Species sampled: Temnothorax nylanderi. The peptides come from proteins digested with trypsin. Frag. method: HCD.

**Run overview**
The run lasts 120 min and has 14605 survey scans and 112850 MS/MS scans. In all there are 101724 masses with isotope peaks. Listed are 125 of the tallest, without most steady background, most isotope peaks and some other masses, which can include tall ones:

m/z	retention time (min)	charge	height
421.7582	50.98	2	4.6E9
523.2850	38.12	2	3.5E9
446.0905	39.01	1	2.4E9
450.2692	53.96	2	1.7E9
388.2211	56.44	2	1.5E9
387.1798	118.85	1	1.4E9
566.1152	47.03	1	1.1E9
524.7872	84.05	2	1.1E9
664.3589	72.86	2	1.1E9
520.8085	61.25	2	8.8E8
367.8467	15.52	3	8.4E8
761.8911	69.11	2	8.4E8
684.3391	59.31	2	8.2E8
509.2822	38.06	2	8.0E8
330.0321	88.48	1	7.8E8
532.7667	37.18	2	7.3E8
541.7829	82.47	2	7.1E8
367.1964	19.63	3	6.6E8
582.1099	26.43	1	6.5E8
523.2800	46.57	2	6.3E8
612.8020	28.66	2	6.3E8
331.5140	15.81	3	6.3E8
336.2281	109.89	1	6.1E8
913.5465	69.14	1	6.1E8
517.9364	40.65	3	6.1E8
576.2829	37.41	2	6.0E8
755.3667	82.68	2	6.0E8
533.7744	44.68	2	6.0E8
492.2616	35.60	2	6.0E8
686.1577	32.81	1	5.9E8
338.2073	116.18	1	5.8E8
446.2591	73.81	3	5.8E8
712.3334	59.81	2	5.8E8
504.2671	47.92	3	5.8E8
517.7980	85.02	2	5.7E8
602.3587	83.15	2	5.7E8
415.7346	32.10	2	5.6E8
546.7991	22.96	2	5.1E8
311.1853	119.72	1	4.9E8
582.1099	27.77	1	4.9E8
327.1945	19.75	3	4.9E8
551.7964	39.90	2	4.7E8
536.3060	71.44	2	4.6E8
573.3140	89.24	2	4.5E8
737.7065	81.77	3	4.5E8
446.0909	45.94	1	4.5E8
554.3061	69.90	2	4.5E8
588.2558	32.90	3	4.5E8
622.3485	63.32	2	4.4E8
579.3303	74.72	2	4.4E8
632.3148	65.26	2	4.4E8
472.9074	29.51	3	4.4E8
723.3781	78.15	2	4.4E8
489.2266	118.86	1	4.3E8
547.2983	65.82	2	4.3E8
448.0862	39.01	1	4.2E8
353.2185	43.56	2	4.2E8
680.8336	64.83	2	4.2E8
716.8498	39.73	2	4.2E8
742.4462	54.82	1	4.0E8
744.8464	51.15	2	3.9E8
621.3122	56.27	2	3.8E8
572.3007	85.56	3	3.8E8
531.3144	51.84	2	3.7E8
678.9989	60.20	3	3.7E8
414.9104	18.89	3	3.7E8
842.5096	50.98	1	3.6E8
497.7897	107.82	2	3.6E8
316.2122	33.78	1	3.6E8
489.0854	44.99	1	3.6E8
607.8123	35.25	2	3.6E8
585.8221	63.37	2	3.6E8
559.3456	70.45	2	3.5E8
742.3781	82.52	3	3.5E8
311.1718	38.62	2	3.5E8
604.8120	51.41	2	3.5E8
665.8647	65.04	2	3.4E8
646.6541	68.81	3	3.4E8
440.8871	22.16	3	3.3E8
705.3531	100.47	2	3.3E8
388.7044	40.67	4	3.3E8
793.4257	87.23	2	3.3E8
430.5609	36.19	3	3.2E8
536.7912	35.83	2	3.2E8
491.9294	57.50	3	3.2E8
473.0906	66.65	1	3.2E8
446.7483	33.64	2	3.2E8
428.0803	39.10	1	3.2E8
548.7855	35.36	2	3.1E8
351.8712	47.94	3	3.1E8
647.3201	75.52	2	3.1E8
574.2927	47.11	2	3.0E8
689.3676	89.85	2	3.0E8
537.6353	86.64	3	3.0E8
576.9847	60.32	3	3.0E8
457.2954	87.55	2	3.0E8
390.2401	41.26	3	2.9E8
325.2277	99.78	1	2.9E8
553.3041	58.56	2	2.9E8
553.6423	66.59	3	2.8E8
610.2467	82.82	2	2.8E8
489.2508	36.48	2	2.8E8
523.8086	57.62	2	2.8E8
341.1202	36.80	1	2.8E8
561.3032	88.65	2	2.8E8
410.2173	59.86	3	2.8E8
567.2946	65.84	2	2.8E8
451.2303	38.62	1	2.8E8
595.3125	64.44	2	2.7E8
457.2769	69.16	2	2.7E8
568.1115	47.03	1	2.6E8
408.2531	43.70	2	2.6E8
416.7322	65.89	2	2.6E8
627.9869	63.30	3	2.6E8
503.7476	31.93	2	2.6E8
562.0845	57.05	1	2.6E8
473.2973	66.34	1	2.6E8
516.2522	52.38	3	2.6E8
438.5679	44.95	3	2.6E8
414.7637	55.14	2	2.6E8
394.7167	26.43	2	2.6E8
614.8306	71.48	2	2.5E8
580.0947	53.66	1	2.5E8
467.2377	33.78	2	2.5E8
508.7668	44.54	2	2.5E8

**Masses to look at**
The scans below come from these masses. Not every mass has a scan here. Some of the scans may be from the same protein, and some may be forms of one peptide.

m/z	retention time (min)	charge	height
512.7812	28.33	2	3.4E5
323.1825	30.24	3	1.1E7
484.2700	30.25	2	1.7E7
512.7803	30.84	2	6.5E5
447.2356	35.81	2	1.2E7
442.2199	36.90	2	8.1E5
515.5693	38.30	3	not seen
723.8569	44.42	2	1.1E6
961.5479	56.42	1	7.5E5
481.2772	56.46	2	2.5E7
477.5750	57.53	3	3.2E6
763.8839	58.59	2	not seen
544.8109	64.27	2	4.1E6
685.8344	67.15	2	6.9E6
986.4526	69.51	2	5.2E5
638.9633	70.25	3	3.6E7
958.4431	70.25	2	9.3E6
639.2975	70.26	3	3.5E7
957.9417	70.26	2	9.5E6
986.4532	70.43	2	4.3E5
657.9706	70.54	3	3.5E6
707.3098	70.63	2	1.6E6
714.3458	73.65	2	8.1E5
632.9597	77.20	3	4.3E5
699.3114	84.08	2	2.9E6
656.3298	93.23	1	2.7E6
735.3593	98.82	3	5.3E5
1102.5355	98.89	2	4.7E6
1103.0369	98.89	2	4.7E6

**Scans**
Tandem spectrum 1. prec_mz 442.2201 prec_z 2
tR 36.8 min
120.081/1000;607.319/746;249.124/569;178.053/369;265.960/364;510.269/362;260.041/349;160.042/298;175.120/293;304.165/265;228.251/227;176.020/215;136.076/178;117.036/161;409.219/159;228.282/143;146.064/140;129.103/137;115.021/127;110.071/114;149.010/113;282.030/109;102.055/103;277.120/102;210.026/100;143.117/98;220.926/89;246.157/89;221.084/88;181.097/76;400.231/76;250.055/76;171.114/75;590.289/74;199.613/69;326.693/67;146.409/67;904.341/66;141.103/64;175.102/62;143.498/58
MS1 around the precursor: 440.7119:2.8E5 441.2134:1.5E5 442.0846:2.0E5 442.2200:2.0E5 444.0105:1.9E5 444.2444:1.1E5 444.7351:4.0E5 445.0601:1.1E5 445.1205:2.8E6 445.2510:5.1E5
Proposed peptide: FEPTYAR
Match probability: 99%
Protein: Aminopeptidase N (DBV15_03903, A0A4S2KPJ3, Temnothorax longispinosus)
Interpreted peaks:
mz,ion
120.08,F immonium
607.32,y5
249.12,a2
510.27,y4
175.12,y1
304.17,y5++
136.08,Y immonium
409.22,y3
102.06,E immonium
277.12,b2
246.16,y2

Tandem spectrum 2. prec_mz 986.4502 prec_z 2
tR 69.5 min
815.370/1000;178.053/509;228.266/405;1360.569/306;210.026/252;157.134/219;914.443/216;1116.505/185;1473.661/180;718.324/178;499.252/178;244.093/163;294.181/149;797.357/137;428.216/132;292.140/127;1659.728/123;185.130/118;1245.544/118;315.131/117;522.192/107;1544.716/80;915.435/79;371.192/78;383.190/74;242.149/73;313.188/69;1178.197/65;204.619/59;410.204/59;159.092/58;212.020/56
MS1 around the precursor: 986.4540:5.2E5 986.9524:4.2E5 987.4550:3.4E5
Proposed peptide: ALQDALDESDVPH(cam)DDFK
Match probability: 55%
Other contenders: ALQDALDESDVPHD(cam)DFK (prob. 10%); ALQDALDESDVPHDD(cam)FK (prob. 10%); none of these (prob. 25%)
The fragments leave the site open.
Protein: Aminopeptidase N (DBV15_03903, A0A4S2KPJ3, Temnothorax longispinosus), if the peptide is right
Interpreted peaks (first sequence):
mz,ion
815.37,y6
1360.57,y11
157.13,a2
914.44,y7
1116.51,y9
1473.66,y12
718.32,y5
499.25,b5
244.09,int QD
294.18,y2
797.36,y6-H2O
428.22,b4
292.14,int PH(cam)
1659.73,y14
185.13,b2
1245.54,y10
315.13,int QDA
1544.72,y13
242.15,int LQ
313.19,b3
410.20,b4-H2O

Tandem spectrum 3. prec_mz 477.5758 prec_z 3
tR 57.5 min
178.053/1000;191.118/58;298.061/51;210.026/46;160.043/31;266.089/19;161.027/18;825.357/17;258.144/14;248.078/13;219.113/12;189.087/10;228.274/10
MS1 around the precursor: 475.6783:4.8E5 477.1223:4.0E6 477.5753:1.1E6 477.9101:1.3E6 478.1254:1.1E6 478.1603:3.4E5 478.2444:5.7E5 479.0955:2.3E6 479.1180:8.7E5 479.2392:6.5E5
Proposed peptide: AFAEQHMIDIQK
Match probability: 60%
Other contenders: none of these (prob. 40%)
Protein: Aminopeptidase N (DBV15_03903, A0A4S2KPJ3, Temnothorax longispinosus), if the peptide is right
Interpreted peaks:
mz,ion
191.12,a2
258.14,y2-NH3
219.11,b2

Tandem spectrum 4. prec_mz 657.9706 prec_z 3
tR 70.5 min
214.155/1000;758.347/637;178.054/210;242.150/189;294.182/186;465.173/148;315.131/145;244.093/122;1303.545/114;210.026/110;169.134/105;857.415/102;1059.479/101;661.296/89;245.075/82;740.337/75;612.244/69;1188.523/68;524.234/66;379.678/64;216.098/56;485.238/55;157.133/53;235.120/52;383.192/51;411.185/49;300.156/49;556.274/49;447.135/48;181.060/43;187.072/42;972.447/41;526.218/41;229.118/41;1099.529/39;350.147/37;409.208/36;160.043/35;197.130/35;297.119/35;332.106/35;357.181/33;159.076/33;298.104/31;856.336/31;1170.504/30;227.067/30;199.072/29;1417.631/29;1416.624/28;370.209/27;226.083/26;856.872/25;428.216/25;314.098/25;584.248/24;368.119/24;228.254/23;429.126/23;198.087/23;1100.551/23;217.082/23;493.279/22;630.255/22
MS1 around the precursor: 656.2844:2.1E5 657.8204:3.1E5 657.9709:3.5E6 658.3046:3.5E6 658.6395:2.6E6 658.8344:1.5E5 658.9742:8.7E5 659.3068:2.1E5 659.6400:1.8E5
Proposed peptide: (cam)-ALQDALDESDVPHDDFK
Match probability: 70%
Other contenders: none of these (prob. 30%)
Protein: Aminopeptidase N (DBV15_03903, A0A4S2KPJ3, Temnothorax longispinosus), if the peptide is right
Interpreted peaks:
mz,ion
214.16,a2
758.35,y6
242.15,b2
294.18,y2
465.17,int PHDD
315.13,int QDA
244.09,int QD
1303.55,y11
169.13,int VP-CO
857.42,y7
1059.48,y9
661.30,y5
245.08,int DE
740.34,y6-H2O
612.24,int PHDDF
1188.52,y10
524.23,y4
379.68,y6++
216.10,int QD-CO
485.24,b4
235.12,int PH
300.16,int DAL
556.27,b5
447.14,int DESD
187.07,int DA
972.45,y8
229.12,int LD
350.15,int PHD
409.21,y3
197.13,int VP
159.08,int DA-CO
1170.50,y10-H2O
227.07,int DE-H2O
199.07,int ES-H2O
1417.63,y12 13C
1416.62,y12
370.21,b3
856.87,y15-H2O++
428.22,int LQDA
368.12,int HDD
217.08,int ES

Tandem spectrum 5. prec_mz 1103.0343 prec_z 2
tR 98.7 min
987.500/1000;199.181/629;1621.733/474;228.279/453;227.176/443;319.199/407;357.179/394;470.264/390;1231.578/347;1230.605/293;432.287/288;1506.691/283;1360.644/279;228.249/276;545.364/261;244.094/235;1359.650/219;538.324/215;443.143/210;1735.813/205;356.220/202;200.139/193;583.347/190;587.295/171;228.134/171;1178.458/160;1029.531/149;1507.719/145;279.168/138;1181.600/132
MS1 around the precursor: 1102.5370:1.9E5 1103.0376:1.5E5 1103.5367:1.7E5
Proposed peptide: LLENIDFEENPDDDLLTAK at M+1
Match probability: 99%
Protein: Aminopeptidase N (DBV15_03903, A0A4S2KPJ3, Temnothorax longispinosus)
Interpreted peaks:
mz,ion
987.50,y9
199.18,a2
1621.73,y14
227.18,b2
319.20,y3
357.18,int LEN
470.26,b4
1230.61,y11
432.29,y4
1506.69,y13
1360.64,y12 13C
545.36,y5
244.09,int EN
1359.65,y12
443.14,int PDDD
356.22,b3
200.14,y2-H2O
583.35,b5
228.13,int NI

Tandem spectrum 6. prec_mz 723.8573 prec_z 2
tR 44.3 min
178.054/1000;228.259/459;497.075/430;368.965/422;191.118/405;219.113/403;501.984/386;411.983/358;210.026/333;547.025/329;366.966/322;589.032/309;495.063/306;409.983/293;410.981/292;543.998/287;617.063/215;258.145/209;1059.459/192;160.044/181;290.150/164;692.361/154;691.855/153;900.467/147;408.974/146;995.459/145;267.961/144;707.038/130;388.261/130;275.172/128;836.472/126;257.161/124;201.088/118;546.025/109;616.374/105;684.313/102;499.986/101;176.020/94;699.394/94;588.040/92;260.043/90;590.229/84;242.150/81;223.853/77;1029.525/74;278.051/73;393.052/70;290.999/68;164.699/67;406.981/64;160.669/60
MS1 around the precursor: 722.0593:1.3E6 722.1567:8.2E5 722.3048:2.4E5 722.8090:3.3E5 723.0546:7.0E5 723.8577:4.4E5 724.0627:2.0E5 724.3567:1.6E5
Proposed peptide: AFAEQHM(ox)IDIQK
Match probability: 99%
Protein: Aminopeptidase N (DBV15_03903, A0A4S2KPJ3, Temnothorax longispinosus)
Interpreted peaks:
mz,ion
191.12,a2
219.11,b2
258.15,y2-NH3
1059.46,b9
290.15,b3
692.36,precursor-CH4SO++ 13C
691.86,precursor-CH4SO++
900.47,y7
995.46,b9-CH4SO
388.26,y3
275.17,y2
257.16,y2-H2O
616.37,y5
684.31,b6

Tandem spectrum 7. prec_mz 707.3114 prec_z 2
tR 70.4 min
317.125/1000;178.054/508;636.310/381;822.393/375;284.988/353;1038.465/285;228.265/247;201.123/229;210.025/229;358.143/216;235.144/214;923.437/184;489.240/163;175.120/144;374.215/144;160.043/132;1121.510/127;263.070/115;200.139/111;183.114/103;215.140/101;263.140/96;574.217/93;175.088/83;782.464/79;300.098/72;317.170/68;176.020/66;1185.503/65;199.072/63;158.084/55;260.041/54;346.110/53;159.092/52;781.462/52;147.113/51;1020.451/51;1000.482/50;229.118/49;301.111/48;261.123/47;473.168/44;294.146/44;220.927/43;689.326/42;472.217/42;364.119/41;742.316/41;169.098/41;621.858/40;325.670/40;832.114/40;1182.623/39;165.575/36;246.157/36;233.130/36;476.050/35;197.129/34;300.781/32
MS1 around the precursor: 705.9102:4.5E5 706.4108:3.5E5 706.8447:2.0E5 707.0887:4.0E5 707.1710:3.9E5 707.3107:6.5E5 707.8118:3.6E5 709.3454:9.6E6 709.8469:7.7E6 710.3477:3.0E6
Proposed peptide: EVM(ox)DTWFDQAR
Match probability: 99%
Protein: Aminopeptidase N (DBV15_03903, A0A4S2KPJ3, Temnothorax longispinosus)
Interpreted peaks:
mz,ion
636.31,y5
822.39,y6
1038.47,y8
201.12,a2
358.14,b3-H2O
923.44,y7
489.24,y4
175.12,y1
374.22,y3
1121.51,y9-CH4SO
574.22,b5-H2O
1185.50,y9
346.11,int M(ox)DT-H2O
159.09,W immonium
1020.45,y8-H2O
229.12,b2
473.17,b4-H2O
472.22,y4-NH3
364.12,int M(ox)DT
246.16,y2

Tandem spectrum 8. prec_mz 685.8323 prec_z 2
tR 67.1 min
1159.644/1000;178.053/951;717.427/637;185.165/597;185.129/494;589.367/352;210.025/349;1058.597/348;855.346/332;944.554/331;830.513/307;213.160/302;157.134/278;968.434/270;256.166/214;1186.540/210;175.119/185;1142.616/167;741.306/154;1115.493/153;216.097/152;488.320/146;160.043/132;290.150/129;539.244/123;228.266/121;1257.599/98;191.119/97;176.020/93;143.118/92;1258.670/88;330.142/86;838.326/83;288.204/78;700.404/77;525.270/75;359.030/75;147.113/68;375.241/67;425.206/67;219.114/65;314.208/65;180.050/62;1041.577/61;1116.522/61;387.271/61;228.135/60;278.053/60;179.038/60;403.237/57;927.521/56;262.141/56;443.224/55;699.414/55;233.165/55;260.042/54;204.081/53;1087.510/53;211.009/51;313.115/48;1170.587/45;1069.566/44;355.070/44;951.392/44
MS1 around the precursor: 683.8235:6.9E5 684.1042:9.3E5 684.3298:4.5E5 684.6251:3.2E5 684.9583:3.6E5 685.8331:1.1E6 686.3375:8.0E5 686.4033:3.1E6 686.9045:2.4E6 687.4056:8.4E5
Proposed peptide: IAAFLNSDNYDK
Match probability: 99%
Protein: Aminopeptidase N (DBV15_03903, A0A4S2KPJ3, Temnothorax longispinosus)
Interpreted peaks:
mz,ion
185.13,b2
855.35,y7
157.13,a2
968.43,y8
256.17,b3
1186.54,y10
741.31,y6
1115.49,y9
290.15,int AAF
539.24,y4
1257.60,y11
838.33,y7-NH3
147.11,y1
375.24,a4
425.21,y3
403.24,b4
262.14,y2
951.39,y8-NH3

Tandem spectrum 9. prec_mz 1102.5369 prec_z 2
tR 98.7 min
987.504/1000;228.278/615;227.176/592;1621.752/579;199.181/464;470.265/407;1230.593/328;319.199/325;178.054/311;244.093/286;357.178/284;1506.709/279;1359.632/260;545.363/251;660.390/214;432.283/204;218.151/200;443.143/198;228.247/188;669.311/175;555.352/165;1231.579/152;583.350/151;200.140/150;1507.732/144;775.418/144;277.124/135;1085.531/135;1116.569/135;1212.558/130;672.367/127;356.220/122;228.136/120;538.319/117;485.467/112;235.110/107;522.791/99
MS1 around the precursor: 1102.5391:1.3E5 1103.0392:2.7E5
Proposed peptide: LLENIDFEENPDDDLLTAK
Match probability: 99%
Protein: Aminopeptidase N (DBV15_03903, A0A4S2KPJ3, Temnothorax longispinosus)
Interpreted peaks:
mz,ion
987.50,y9
227.18,b2
199.18,a2
470.27,b4
1230.59,y11
319.20,y3
244.09,int EN
357.18,int LEN
1506.71,y13
1359.63,y12
545.36,y5
660.39,y6
432.28,y4
218.15,y2
443.14,int PDDD
669.31,int PDDDLL
555.35,a5
583.35,b5
200.14,y2-H2O
775.42,y7
1085.53,b9-H2O
356.22,b3
228.14,int NI

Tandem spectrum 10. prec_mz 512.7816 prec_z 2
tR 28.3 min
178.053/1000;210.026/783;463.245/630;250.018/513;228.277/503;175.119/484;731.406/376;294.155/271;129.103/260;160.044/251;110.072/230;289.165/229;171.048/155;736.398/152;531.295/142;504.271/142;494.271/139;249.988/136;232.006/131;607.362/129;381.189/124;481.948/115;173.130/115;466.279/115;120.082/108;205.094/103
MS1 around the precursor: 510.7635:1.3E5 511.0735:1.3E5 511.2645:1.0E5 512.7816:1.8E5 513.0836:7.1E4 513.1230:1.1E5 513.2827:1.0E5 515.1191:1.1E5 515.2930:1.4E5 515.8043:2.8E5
Proposed peptide: VH(cam)SILENR
Match probability: 75%
Other contenders: none of these (prob. 25%)
Protein: Aminopeptidase N (DBV15_03903, A0A4S2KPJ3, Temnothorax longispinosus), if the peptide is right
Interpreted peaks:
mz,ion
463.25,y7++
175.12,y1
731.41,y6
294.16,b2
110.07,H immonium
289.17,y2
736.40,b6
531.30,y4
504.27,precursor-NH3++
494.27,b4
607.36,b5
381.19,b3
466.28,a4

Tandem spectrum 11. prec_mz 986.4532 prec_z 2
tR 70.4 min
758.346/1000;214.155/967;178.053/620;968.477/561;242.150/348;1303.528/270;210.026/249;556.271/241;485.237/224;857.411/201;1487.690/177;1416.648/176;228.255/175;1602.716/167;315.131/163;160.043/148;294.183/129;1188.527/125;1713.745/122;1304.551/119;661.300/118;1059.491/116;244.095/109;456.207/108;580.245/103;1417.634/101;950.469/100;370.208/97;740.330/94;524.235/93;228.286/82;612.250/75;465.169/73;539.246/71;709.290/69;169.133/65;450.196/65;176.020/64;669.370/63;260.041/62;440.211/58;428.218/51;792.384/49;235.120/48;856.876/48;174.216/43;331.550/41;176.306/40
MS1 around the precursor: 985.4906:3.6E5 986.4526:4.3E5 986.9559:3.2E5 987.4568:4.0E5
Proposed peptide: (cam)-ALQDALDESDVPHDDFK
Match probability: 65%
Other contenders: none of these (prob. 35%)
Protein: Aminopeptidase N (DBV15_03903, A0A4S2KPJ3, Temnothorax longispinosus), if the peptide is right
Interpreted peaks:
mz,ion
758.35,y6
214.16,a2
242.15,b2
1303.53,y11
556.27,b5
485.24,b4
857.41,y7
1487.69,y13
1416.65,y12
1602.72,y14
315.13,int QDA
294.18,y2
1188.53,y10
1713.75,y15-NH3
661.30,y5
1059.49,y9
244.10,int QD
370.21,b3
740.33,y6-H2O
524.24,y4
539.25,b5-NH3
669.37,b6
428.22,int LQDA
235.12,int PH
856.88,y15-H2O++

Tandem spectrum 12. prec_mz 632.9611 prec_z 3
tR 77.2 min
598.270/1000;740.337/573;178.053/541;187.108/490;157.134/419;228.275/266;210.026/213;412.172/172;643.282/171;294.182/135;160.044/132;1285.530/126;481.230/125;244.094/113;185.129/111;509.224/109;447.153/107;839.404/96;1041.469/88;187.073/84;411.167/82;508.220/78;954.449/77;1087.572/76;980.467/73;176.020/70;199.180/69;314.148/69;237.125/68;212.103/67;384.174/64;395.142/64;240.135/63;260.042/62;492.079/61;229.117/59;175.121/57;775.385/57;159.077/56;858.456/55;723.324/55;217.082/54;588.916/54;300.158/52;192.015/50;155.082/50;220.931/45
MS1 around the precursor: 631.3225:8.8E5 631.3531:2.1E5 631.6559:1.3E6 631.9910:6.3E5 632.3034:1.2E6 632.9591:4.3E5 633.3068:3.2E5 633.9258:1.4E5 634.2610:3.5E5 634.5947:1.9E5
Proposed peptide: ALQDALDESDVPHD(-h2o)DFK
Match probability: 45%
Other contenders: ALQDALDESDVPHDD(-h2o)FK (prob. 45%)
The fragments leave the site open.
Protein: Aminopeptidase N (DBV15_03903, A0A4S2KPJ3, Temnothorax longispinosus)
Interpreted peaks (first sequence):
mz,ion
740.34,y6
157.13,a2
643.28,y5
294.18,y2
1285.53,y11
185.13,b2
839.40,y7
1041.47,y9
300.16,int DAL

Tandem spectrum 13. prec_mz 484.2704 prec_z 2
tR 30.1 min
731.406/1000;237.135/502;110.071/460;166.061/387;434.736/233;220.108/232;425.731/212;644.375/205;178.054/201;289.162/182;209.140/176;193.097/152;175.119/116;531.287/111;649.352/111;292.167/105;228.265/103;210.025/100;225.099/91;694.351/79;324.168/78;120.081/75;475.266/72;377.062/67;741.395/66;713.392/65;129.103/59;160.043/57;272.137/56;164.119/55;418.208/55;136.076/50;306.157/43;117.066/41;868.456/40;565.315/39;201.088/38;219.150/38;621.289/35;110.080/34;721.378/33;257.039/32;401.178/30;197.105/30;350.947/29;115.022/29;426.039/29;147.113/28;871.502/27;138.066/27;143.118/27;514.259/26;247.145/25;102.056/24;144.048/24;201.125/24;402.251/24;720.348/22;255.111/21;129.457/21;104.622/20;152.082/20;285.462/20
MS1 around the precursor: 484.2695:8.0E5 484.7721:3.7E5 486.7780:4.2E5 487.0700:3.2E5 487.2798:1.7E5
Proposed peptide: VHSILENR
Match probability: 99%
Protein: Aminopeptidase N (DBV15_03903, A0A4S2KPJ3, Temnothorax longispinosus)
Interpreted peaks:
mz,ion
731.41,y6
237.14,b2
110.07,H immonium
434.74,y7++
425.73,y7-H2O++
644.38,y5
289.16,y2
209.14,a2
175.12,y1
531.29,y4
225.10,int HS
324.17,b3
475.27,precursor-H2O++
713.39,y6-H2O
272.14,y2-NH3
418.21,y3
306.16,b3-H2O
868.46,y7
401.18,y3-NH3
197.11,int HS-CO
514.26,y4-NH3
102.06,E immonium
201.13,int SI

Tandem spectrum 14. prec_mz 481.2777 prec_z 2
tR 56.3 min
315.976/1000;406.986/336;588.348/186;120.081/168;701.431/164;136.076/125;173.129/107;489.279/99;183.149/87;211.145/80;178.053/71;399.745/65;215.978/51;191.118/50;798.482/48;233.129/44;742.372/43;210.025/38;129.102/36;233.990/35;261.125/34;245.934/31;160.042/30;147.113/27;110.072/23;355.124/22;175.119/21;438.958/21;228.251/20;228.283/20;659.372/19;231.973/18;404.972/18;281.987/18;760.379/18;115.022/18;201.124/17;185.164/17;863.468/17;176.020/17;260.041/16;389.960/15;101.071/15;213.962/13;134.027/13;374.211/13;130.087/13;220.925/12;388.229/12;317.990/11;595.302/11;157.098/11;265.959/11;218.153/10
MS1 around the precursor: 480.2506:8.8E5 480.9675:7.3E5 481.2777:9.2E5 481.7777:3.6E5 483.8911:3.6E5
Proposed peptide: YPLVTVNR
Match probability: 99%
Protein: Aminopeptidase N (DBV15_03903, A0A4S2KPJ3, Temnothorax longispinosus)
Interpreted peaks:
mz,ion
588.35,y5
701.43,y6
136.08,Y immonium
489.28,y4
399.75,y7++
798.48,y7
233.13,a2
261.13,b2
175.12,y1
374.21,b3
388.23,y3

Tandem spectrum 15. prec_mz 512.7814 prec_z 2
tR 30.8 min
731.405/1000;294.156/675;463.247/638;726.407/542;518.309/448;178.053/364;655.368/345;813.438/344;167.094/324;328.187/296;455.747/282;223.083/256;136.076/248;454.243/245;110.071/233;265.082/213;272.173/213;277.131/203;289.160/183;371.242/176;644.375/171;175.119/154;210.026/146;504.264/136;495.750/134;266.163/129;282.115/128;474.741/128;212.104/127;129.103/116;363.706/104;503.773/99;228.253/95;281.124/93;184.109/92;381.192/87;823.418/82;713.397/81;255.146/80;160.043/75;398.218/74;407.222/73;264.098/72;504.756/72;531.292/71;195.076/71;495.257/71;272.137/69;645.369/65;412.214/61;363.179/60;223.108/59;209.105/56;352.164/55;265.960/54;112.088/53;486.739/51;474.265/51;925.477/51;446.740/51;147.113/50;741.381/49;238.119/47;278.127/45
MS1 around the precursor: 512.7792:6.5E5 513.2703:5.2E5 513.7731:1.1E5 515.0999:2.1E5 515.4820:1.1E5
Compared with scan 13, this peptide measures about 57.02 Da heavier. Shared peaks include that scan's y1, y2, y4, y5 and y6. Shifted by that mass, divided by the ion's charge: that scan's b2 to 294.16, b3 to 381.19, y7 to 925.48, y7++ to 463.25.
Proposed peptide: VH(cam)SILENR
Match probability: 90%
Protein: Aminopeptidase N (DBV15_03903, A0A4S2KPJ3, Temnothorax longispinosus)
Interpreted peaks:
mz,ion
731.41,y6
294.16,b2
463.25,y7++
454.24,y7-H2O++
110.07,H immonium
289.16,y2
644.38,y5
175.12,y1
504.26,precursor-NH3++
266.16,a2
503.77,precursor-H2O++
381.19,b3
713.40,y6-H2O
531.29,y4
272.14,y2-NH3
363.18,b3-H2O
112.09,R-NH3 immonium
925.48,y7

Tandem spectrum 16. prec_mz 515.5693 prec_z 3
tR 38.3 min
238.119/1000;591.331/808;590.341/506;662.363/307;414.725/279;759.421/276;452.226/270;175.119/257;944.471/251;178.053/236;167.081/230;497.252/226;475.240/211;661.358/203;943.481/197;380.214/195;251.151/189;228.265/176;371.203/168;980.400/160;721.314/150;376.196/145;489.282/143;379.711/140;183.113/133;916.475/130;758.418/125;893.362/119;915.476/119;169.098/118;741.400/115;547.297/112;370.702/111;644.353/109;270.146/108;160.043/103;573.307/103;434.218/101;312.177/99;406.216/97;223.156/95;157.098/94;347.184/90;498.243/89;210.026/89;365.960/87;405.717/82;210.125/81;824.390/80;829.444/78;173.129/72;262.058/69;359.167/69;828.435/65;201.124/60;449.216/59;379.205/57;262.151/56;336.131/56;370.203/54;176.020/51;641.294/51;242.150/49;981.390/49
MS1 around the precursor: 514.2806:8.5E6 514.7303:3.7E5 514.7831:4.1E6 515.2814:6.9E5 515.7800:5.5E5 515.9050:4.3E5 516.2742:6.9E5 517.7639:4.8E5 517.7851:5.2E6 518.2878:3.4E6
Proposed peptide: HLNSLSGDMDYHR
Match probability: 99%
Protein: Aminopeptidase N (DBV15_03903, A0A4S2KPJ3, Temnothorax longispinosus)
Interpreted peaks:
mz,ion
452.23,b4
175.12,y1
475.24,y3
251.15,b2
980.40,y8
721.31,y5
893.36,y7
547.30,b5-H2O
434.22,b4-H2O
312.18,y2
223.16,a2
347.18,b3-H2O
824.39,b8

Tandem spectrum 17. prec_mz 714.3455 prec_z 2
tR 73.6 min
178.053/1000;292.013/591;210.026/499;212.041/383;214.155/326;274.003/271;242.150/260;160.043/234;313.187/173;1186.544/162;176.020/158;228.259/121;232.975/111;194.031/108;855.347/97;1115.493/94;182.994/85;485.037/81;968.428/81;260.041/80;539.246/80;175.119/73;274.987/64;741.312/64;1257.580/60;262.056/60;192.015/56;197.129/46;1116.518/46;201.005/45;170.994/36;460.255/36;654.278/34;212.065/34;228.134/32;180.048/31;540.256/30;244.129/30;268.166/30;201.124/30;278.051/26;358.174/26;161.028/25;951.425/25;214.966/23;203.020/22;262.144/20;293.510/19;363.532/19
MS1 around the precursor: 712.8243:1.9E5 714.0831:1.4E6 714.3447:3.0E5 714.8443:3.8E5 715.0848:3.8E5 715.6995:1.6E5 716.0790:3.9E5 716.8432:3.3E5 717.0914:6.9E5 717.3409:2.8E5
Compared with scan 8, the neutral mass is about 57.03 Da heavier. Recurring here: scan 8's y2, y4, y6, y7, y8, y9, y10 and y11. Shifted by that mass: that scan's b2 to 242.15, b3 to 313.19, b4 to 460.26.
Proposed peptide: (cam)-IAAFLNSDNYDK
Match probability: 85%
Other contenders: none of these (prob. 15%)
Protein: Aminopeptidase N (DBV15_03903, A0A4S2KPJ3, Temnothorax longispinosus)
Interpreted peaks:
mz,ion
214.16,a2
242.15,b2
313.19,b3
1186.54,y10
855.35,y7
1115.49,y9
968.43,y8
539.25,y4
741.31,y6
1257.58,y11
460.26,b4
654.28,y5
244.13,y2-H2O
262.14,y2

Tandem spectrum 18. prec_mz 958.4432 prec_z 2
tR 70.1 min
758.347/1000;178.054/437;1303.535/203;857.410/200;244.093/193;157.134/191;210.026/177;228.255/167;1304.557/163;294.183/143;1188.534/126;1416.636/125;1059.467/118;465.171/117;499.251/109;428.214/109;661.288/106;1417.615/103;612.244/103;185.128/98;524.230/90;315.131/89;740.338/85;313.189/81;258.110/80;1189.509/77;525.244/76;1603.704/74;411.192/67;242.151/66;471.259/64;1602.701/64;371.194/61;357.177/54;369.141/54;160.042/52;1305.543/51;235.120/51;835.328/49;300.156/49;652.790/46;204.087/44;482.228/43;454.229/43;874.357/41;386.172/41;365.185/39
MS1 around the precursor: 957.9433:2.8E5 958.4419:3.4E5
Proposed peptide: ALQDALDESDVPHDDFK at M+1
Match probability: 99%
Protein: Aminopeptidase N (DBV15_03903, A0A4S2KPJ3, Temnothorax longispinosus)
Interpreted peaks:
mz,ion
758.35,y6
1303.54,y11
857.41,y7
244.09,int QD
157.13,a2
294.18,y2
1188.53,y10
1416.64,y12
1059.47,y9
465.17,int PHDD
499.25,b5
428.21,b4
661.29,y5
612.24,int PHDDF
185.13,b2
524.23,y4
315.13,int QDA
740.34,y6-H2O
313.19,b3
1603.70,b15-H2O
411.19,b4-NH3
242.15,int LQ
471.26,a5
1602.70,y14
357.18,int LQD
235.12,int PH
300.16,int DAL
482.23,b5-NH3

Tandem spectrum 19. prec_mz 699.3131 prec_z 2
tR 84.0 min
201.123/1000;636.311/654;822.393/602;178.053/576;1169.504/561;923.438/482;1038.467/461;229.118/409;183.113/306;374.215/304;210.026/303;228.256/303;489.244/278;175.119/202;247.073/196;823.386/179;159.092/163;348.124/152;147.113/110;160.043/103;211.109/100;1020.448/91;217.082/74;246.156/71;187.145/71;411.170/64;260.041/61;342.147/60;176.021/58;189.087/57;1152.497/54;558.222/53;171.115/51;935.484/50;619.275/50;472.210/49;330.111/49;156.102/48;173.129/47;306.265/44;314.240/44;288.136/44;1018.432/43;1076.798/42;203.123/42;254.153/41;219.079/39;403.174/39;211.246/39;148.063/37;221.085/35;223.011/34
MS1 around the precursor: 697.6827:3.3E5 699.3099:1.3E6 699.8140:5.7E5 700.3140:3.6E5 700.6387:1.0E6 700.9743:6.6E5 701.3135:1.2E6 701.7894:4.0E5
Relative to scan 7, the neutral mass is about 16.00 Da lighter. The peaks in common include that scan's y1, y2, y3, y4, y5, y6, y7 and y8. Shifted by that mass: scan 7's y9 to 1169.50.
Proposed peptide: EVMDTWFDQAR
Match probability: 99%
Protein: Aminopeptidase N (DBV15_03903, A0A4S2KPJ3, Temnothorax longispinosus)
Interpreted peaks:
mz,ion
201.12,a2
636.31,y5
822.39,y6
1169.50,y9
923.44,y7
1038.47,y8
229.12,b2
374.22,y3
489.24,y4
175.12,y1
247.07,int MD
159.09,W immonium
348.12,int MDT
211.11,b2-H2O
1020.45,y8-H2O
217.08,int DT
246.16,y2
342.15,b3-H2O
189.09,int DT-CO
558.22,b5-H2O
472.21,y4-NH3
330.11,int MDT-H2O
288.14,int TW
219.08,int MD-CO

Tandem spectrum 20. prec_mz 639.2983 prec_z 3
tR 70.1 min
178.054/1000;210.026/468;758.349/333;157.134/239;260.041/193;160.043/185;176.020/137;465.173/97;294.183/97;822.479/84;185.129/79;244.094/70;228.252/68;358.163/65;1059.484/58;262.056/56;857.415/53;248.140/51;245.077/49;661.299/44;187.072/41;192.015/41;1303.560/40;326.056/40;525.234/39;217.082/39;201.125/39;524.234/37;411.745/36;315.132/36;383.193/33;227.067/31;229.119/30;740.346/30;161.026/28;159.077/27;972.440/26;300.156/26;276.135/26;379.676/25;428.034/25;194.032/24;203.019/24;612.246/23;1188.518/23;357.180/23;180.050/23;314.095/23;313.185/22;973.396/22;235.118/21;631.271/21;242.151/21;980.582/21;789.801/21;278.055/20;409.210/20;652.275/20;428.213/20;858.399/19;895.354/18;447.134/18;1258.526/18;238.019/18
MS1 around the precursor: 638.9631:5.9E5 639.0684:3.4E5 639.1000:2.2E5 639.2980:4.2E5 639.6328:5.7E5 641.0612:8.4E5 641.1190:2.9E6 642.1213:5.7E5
Proposed peptide: ALQDALDESDVPHDDFK at M+1
Match probability: 99%
Protein: Aminopeptidase N (DBV15_03903, A0A4S2KPJ3, Temnothorax longispinosus)
Interpreted peaks:
mz,ion
758.35,y6
157.13,a2
465.17,int PHDD
294.18,y2
185.13,b2
358.16,int LDE
1059.48,y9
857.42,y7
661.30,y5
1303.56,y11
525.23,y4 13C
524.23,y4
315.13,int QDA
740.35,y6-H2O
972.44,y8
300.16,int DAL
379.68,y6++
612.25,int PHDDF
1188.52,y10
357.18,int LQD
313.19,b3
409.21,y3
652.28,y11++
428.21,b4
447.13,int DESD

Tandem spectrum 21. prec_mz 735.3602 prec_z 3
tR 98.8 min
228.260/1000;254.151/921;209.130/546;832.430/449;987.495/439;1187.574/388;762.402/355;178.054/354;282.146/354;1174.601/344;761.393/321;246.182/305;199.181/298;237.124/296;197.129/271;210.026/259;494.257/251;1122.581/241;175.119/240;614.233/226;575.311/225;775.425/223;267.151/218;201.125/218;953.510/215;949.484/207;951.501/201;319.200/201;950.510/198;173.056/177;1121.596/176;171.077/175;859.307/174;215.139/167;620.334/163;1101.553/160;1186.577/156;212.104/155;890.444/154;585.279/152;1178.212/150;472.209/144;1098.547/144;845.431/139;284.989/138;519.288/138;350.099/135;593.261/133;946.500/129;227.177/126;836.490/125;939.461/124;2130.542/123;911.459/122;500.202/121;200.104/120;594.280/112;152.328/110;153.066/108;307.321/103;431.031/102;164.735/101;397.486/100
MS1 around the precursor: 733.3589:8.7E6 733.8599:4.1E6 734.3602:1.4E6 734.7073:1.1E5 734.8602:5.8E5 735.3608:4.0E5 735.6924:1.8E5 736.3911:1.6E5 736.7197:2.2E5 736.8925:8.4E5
The same neutral mass as scan 9, at another charge and at about the same time. Recurring here: scan 9's b2, y3, y7 and y9.
Proposed peptide: LLENIDFEENPDDDLLTAK
Match probability: 90%
Protein: Aminopeptidase N (DBV15_03903, A0A4S2KPJ3, Temnothorax longispinosus)
Interpreted peaks:
mz,ion
987.50,y9
199.18,a2
494.26,y9++
775.43,y7
201.13,y2-NH3
319.20,y3
1101.55,y10
890.44,y8
845.43,b7
227.18,b2

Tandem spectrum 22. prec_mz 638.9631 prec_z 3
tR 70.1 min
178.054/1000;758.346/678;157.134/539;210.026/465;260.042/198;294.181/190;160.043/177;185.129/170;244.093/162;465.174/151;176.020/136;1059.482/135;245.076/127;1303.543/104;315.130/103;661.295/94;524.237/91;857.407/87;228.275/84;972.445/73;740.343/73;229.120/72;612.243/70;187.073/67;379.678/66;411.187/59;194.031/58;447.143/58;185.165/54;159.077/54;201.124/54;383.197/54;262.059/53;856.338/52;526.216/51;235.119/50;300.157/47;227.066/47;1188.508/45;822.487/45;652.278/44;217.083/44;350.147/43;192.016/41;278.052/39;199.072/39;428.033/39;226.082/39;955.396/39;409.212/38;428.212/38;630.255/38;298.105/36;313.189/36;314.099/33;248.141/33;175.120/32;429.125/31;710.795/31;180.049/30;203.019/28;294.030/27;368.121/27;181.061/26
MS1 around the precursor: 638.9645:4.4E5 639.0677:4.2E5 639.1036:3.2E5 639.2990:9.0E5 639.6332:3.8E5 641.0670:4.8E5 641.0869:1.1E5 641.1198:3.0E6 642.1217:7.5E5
Proposed peptide: ALQDALDESDVPHDDFK
Match probability: 99%
Protein: Aminopeptidase N (DBV15_03903, A0A4S2KPJ3, Temnothorax longispinosus)
Interpreted peaks:
mz,ion
758.35,y6
157.13,a2
294.18,y2
185.13,b2
465.17,int PHDD
1059.48,y9
1303.54,y11
315.13,int QDA
661.30,y5
524.24,y4
857.41,y7
972.45,y8
740.34,y6-H2O
612.24,int PHDDF
379.68,y6++
411.19,b4-NH3
300.16,int DAL
1188.51,y10
652.28,y11++
350.15,int PHD
409.21,y3
428.21,b4
313.19,b3
368.12,int HDD

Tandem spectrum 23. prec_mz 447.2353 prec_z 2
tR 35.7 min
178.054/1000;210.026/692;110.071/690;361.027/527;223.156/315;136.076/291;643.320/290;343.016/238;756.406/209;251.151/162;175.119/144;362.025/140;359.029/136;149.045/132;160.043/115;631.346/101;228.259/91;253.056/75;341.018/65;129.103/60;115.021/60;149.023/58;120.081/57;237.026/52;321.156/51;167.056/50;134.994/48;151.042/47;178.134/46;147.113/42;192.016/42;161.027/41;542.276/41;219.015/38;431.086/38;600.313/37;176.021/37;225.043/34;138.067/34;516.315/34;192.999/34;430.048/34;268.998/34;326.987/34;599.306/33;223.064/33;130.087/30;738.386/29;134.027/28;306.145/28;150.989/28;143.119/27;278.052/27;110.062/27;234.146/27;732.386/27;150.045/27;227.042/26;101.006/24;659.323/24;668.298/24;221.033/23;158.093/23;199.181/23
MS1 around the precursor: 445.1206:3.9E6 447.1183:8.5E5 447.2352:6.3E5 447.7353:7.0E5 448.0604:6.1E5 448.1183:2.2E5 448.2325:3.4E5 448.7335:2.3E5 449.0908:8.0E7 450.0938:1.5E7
Proposed peptide: HLTGFYR
Match probability: 95%
Protein: Aminopeptidase N (DBV15_03903, A0A4S2KPJ3, Temnothorax longispinosus)
Interpreted peaks:
mz,ion
110.07,H immonium
223.16,a2
136.08,Y immonium
643.32,y5
756.41,y6
251.15,b2
175.12,y1
120.08,F immonium
321.16,y2-NH3
542.28,y4
738.39,y6-H2O
306.15,int TGF
158.09,y1-NH3

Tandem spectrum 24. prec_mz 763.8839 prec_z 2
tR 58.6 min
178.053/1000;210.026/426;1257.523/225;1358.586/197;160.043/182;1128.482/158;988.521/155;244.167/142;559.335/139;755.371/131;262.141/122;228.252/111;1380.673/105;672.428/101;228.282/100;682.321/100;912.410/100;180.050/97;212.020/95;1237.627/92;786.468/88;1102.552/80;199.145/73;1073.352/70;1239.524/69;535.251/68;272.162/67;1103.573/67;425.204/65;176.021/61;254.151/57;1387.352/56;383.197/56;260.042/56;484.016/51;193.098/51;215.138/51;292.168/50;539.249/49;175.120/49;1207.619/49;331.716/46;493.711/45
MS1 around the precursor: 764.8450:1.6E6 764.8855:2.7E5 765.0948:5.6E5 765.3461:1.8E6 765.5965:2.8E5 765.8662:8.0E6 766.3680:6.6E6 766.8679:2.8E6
Compared with scan 17, this peptide measures about 99.08 Da heavier. Recurring here: scan 17's y2 and y4. Moved by the same mass: scan 17's b4 to 559.34 (b5 here).
Proposed peptide: RIAAFLNSDNYDK
Match probability: 99%
Protein: Aminopeptidase N (DBV15_03903, A0A4S2KPJ3, Temnothorax longispinosus)
Interpreted peaks:
mz,ion
988.52,b9
559.34,b5
755.37,precursor-NH3++
262.14,y2
1380.67,b12
672.43,b6
682.32,b12-NH3++
786.47,b7
1102.55,b10
425.20,y3
539.25,y4

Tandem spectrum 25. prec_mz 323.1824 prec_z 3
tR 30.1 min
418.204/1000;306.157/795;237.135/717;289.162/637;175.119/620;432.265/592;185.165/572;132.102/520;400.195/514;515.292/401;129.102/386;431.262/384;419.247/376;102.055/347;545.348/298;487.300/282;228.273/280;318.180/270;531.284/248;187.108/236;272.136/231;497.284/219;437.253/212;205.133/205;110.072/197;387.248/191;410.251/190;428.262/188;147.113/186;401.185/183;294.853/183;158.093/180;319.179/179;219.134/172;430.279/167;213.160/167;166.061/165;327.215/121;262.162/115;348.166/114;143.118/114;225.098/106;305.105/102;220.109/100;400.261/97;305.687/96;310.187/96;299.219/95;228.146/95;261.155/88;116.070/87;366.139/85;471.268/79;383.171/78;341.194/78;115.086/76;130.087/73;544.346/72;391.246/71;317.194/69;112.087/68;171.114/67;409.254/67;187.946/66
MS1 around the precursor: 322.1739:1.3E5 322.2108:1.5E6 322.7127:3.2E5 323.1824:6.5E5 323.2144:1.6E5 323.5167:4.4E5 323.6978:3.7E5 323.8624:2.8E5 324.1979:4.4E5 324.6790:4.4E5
Same neutral mass as scan 13, in a different charge state and at about the same time. Recurring here: scan 13's b2, y1, y2, y3 and y4.
Proposed peptide: VHSILENR
Match probability: 98%
Protein: Aminopeptidase N (DBV15_03903, A0A4S2KPJ3, Temnothorax longispinosus)
Interpreted peaks:
mz,ion
418.20,y3
306.16,b3-H2O
237.14,b2
289.16,y2
175.12,y1
400.20,y3-H2O
102.06,E immonium
531.28,y4
272.14,y2-NH3
437.25,b4
110.07,H immonium
158.09,y1-NH3
112.09,R-NH3 immonium
409.25,a4

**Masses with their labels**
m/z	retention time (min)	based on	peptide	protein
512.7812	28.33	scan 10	VH(cam)SILENR (uncertain)	Aminopeptidase N (A0A4S2KPJ3), if the peptide is right
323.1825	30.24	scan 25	VHSILENR	Aminopeptidase N (A0A4S2KPJ3)
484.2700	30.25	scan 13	VHSILENR	Aminopeptidase N (A0A4S2KPJ3)
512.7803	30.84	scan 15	VH(cam)SILENR	Aminopeptidase N (A0A4S2KPJ3)
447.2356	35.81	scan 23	HLTGFYR	Aminopeptidase N (A0A4S2KPJ3)
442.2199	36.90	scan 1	FEPTYAR	Aminopeptidase N (A0A4S2KPJ3)
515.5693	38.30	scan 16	HLNSLSGDMDYHR	Aminopeptidase N (A0A4S2KPJ3)
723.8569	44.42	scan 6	AFAEQHM(ox)IDIQK	Aminopeptidase N (A0A4S2KPJ3)
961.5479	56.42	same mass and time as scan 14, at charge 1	YPLVTVNR	Aminopeptidase N (A0A4S2KPJ3)
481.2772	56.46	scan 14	YPLVTVNR	Aminopeptidase N (A0A4S2KPJ3)
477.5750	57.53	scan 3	AFAEQHMIDIQK (uncertain)	Aminopeptidase N (A0A4S2KPJ3), if the peptide is right
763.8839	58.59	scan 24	RIAAFLNSDNYDK	Aminopeptidase N (A0A4S2KPJ3)
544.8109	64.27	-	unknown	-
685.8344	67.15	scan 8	IAAFLNSDNYDK	Aminopeptidase N (A0A4S2KPJ3)
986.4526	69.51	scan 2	ALQDALDESDVPH(cam)DDFK (uncertain)	Aminopeptidase N (A0A4S2KPJ3), if the peptide is right
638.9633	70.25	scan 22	ALQDALDESDVPHDDFK	Aminopeptidase N (A0A4S2KPJ3)
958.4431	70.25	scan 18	ALQDALDESDVPHDDFK at M+1	Aminopeptidase N (A0A4S2KPJ3)
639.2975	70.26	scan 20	ALQDALDESDVPHDDFK at M+1	Aminopeptidase N (A0A4S2KPJ3)
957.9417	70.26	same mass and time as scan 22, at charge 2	ALQDALDESDVPHDDFK	Aminopeptidase N (A0A4S2KPJ3)
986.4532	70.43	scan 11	(cam)-ALQDALDESDVPHDDFK (uncertain)	Aminopeptidase N (A0A4S2KPJ3), if the peptide is right
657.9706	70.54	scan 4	(cam)-ALQDALDESDVPHDDFK (uncertain)	Aminopeptidase N (A0A4S2KPJ3), if the peptide is right
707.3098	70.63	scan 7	EVM(ox)DTWFDQAR	Aminopeptidase N (A0A4S2KPJ3)
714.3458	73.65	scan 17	(cam)-IAAFLNSDNYDK	Aminopeptidase N (A0A4S2KPJ3)
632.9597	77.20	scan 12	ALQDALDESDVPHD(-h2o)DFK (site uncertain)	Aminopeptidase N (A0A4S2KPJ3)
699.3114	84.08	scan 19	EVMDTWFDQAR	Aminopeptidase N (A0A4S2KPJ3)
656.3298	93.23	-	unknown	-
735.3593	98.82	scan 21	LLENIDFEENPDDDLLTAK	Aminopeptidase N (A0A4S2KPJ3)
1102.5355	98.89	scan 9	LLENIDFEENPDDDLLTAK	Aminopeptidase N (A0A4S2KPJ3)
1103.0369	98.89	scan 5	LLENIDFEENPDDDLLTAK at M+1	Aminopeptidase N (A0A4S2KPJ3)

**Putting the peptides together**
- Scans 1, 5, 6, 7, 8, 9, 12, 13, 14, 15, 16, 17, 18, 19, 20, 21, 22, 23, 24 and 25: 11 peptides of Aminopeptidase N (DBV15_03903, A0A4S2KPJ3, Temnothorax longispinosus). These scans cover residues 5752-5768, 5771-5789, 5862-5868, 5878-5890, 5967-5985, 6073-6085, 6141-6152, 6171-6178 and 8043-8049 of its 8862 residues. Scans 2, 3, 4, 10 and 11 may belong here too.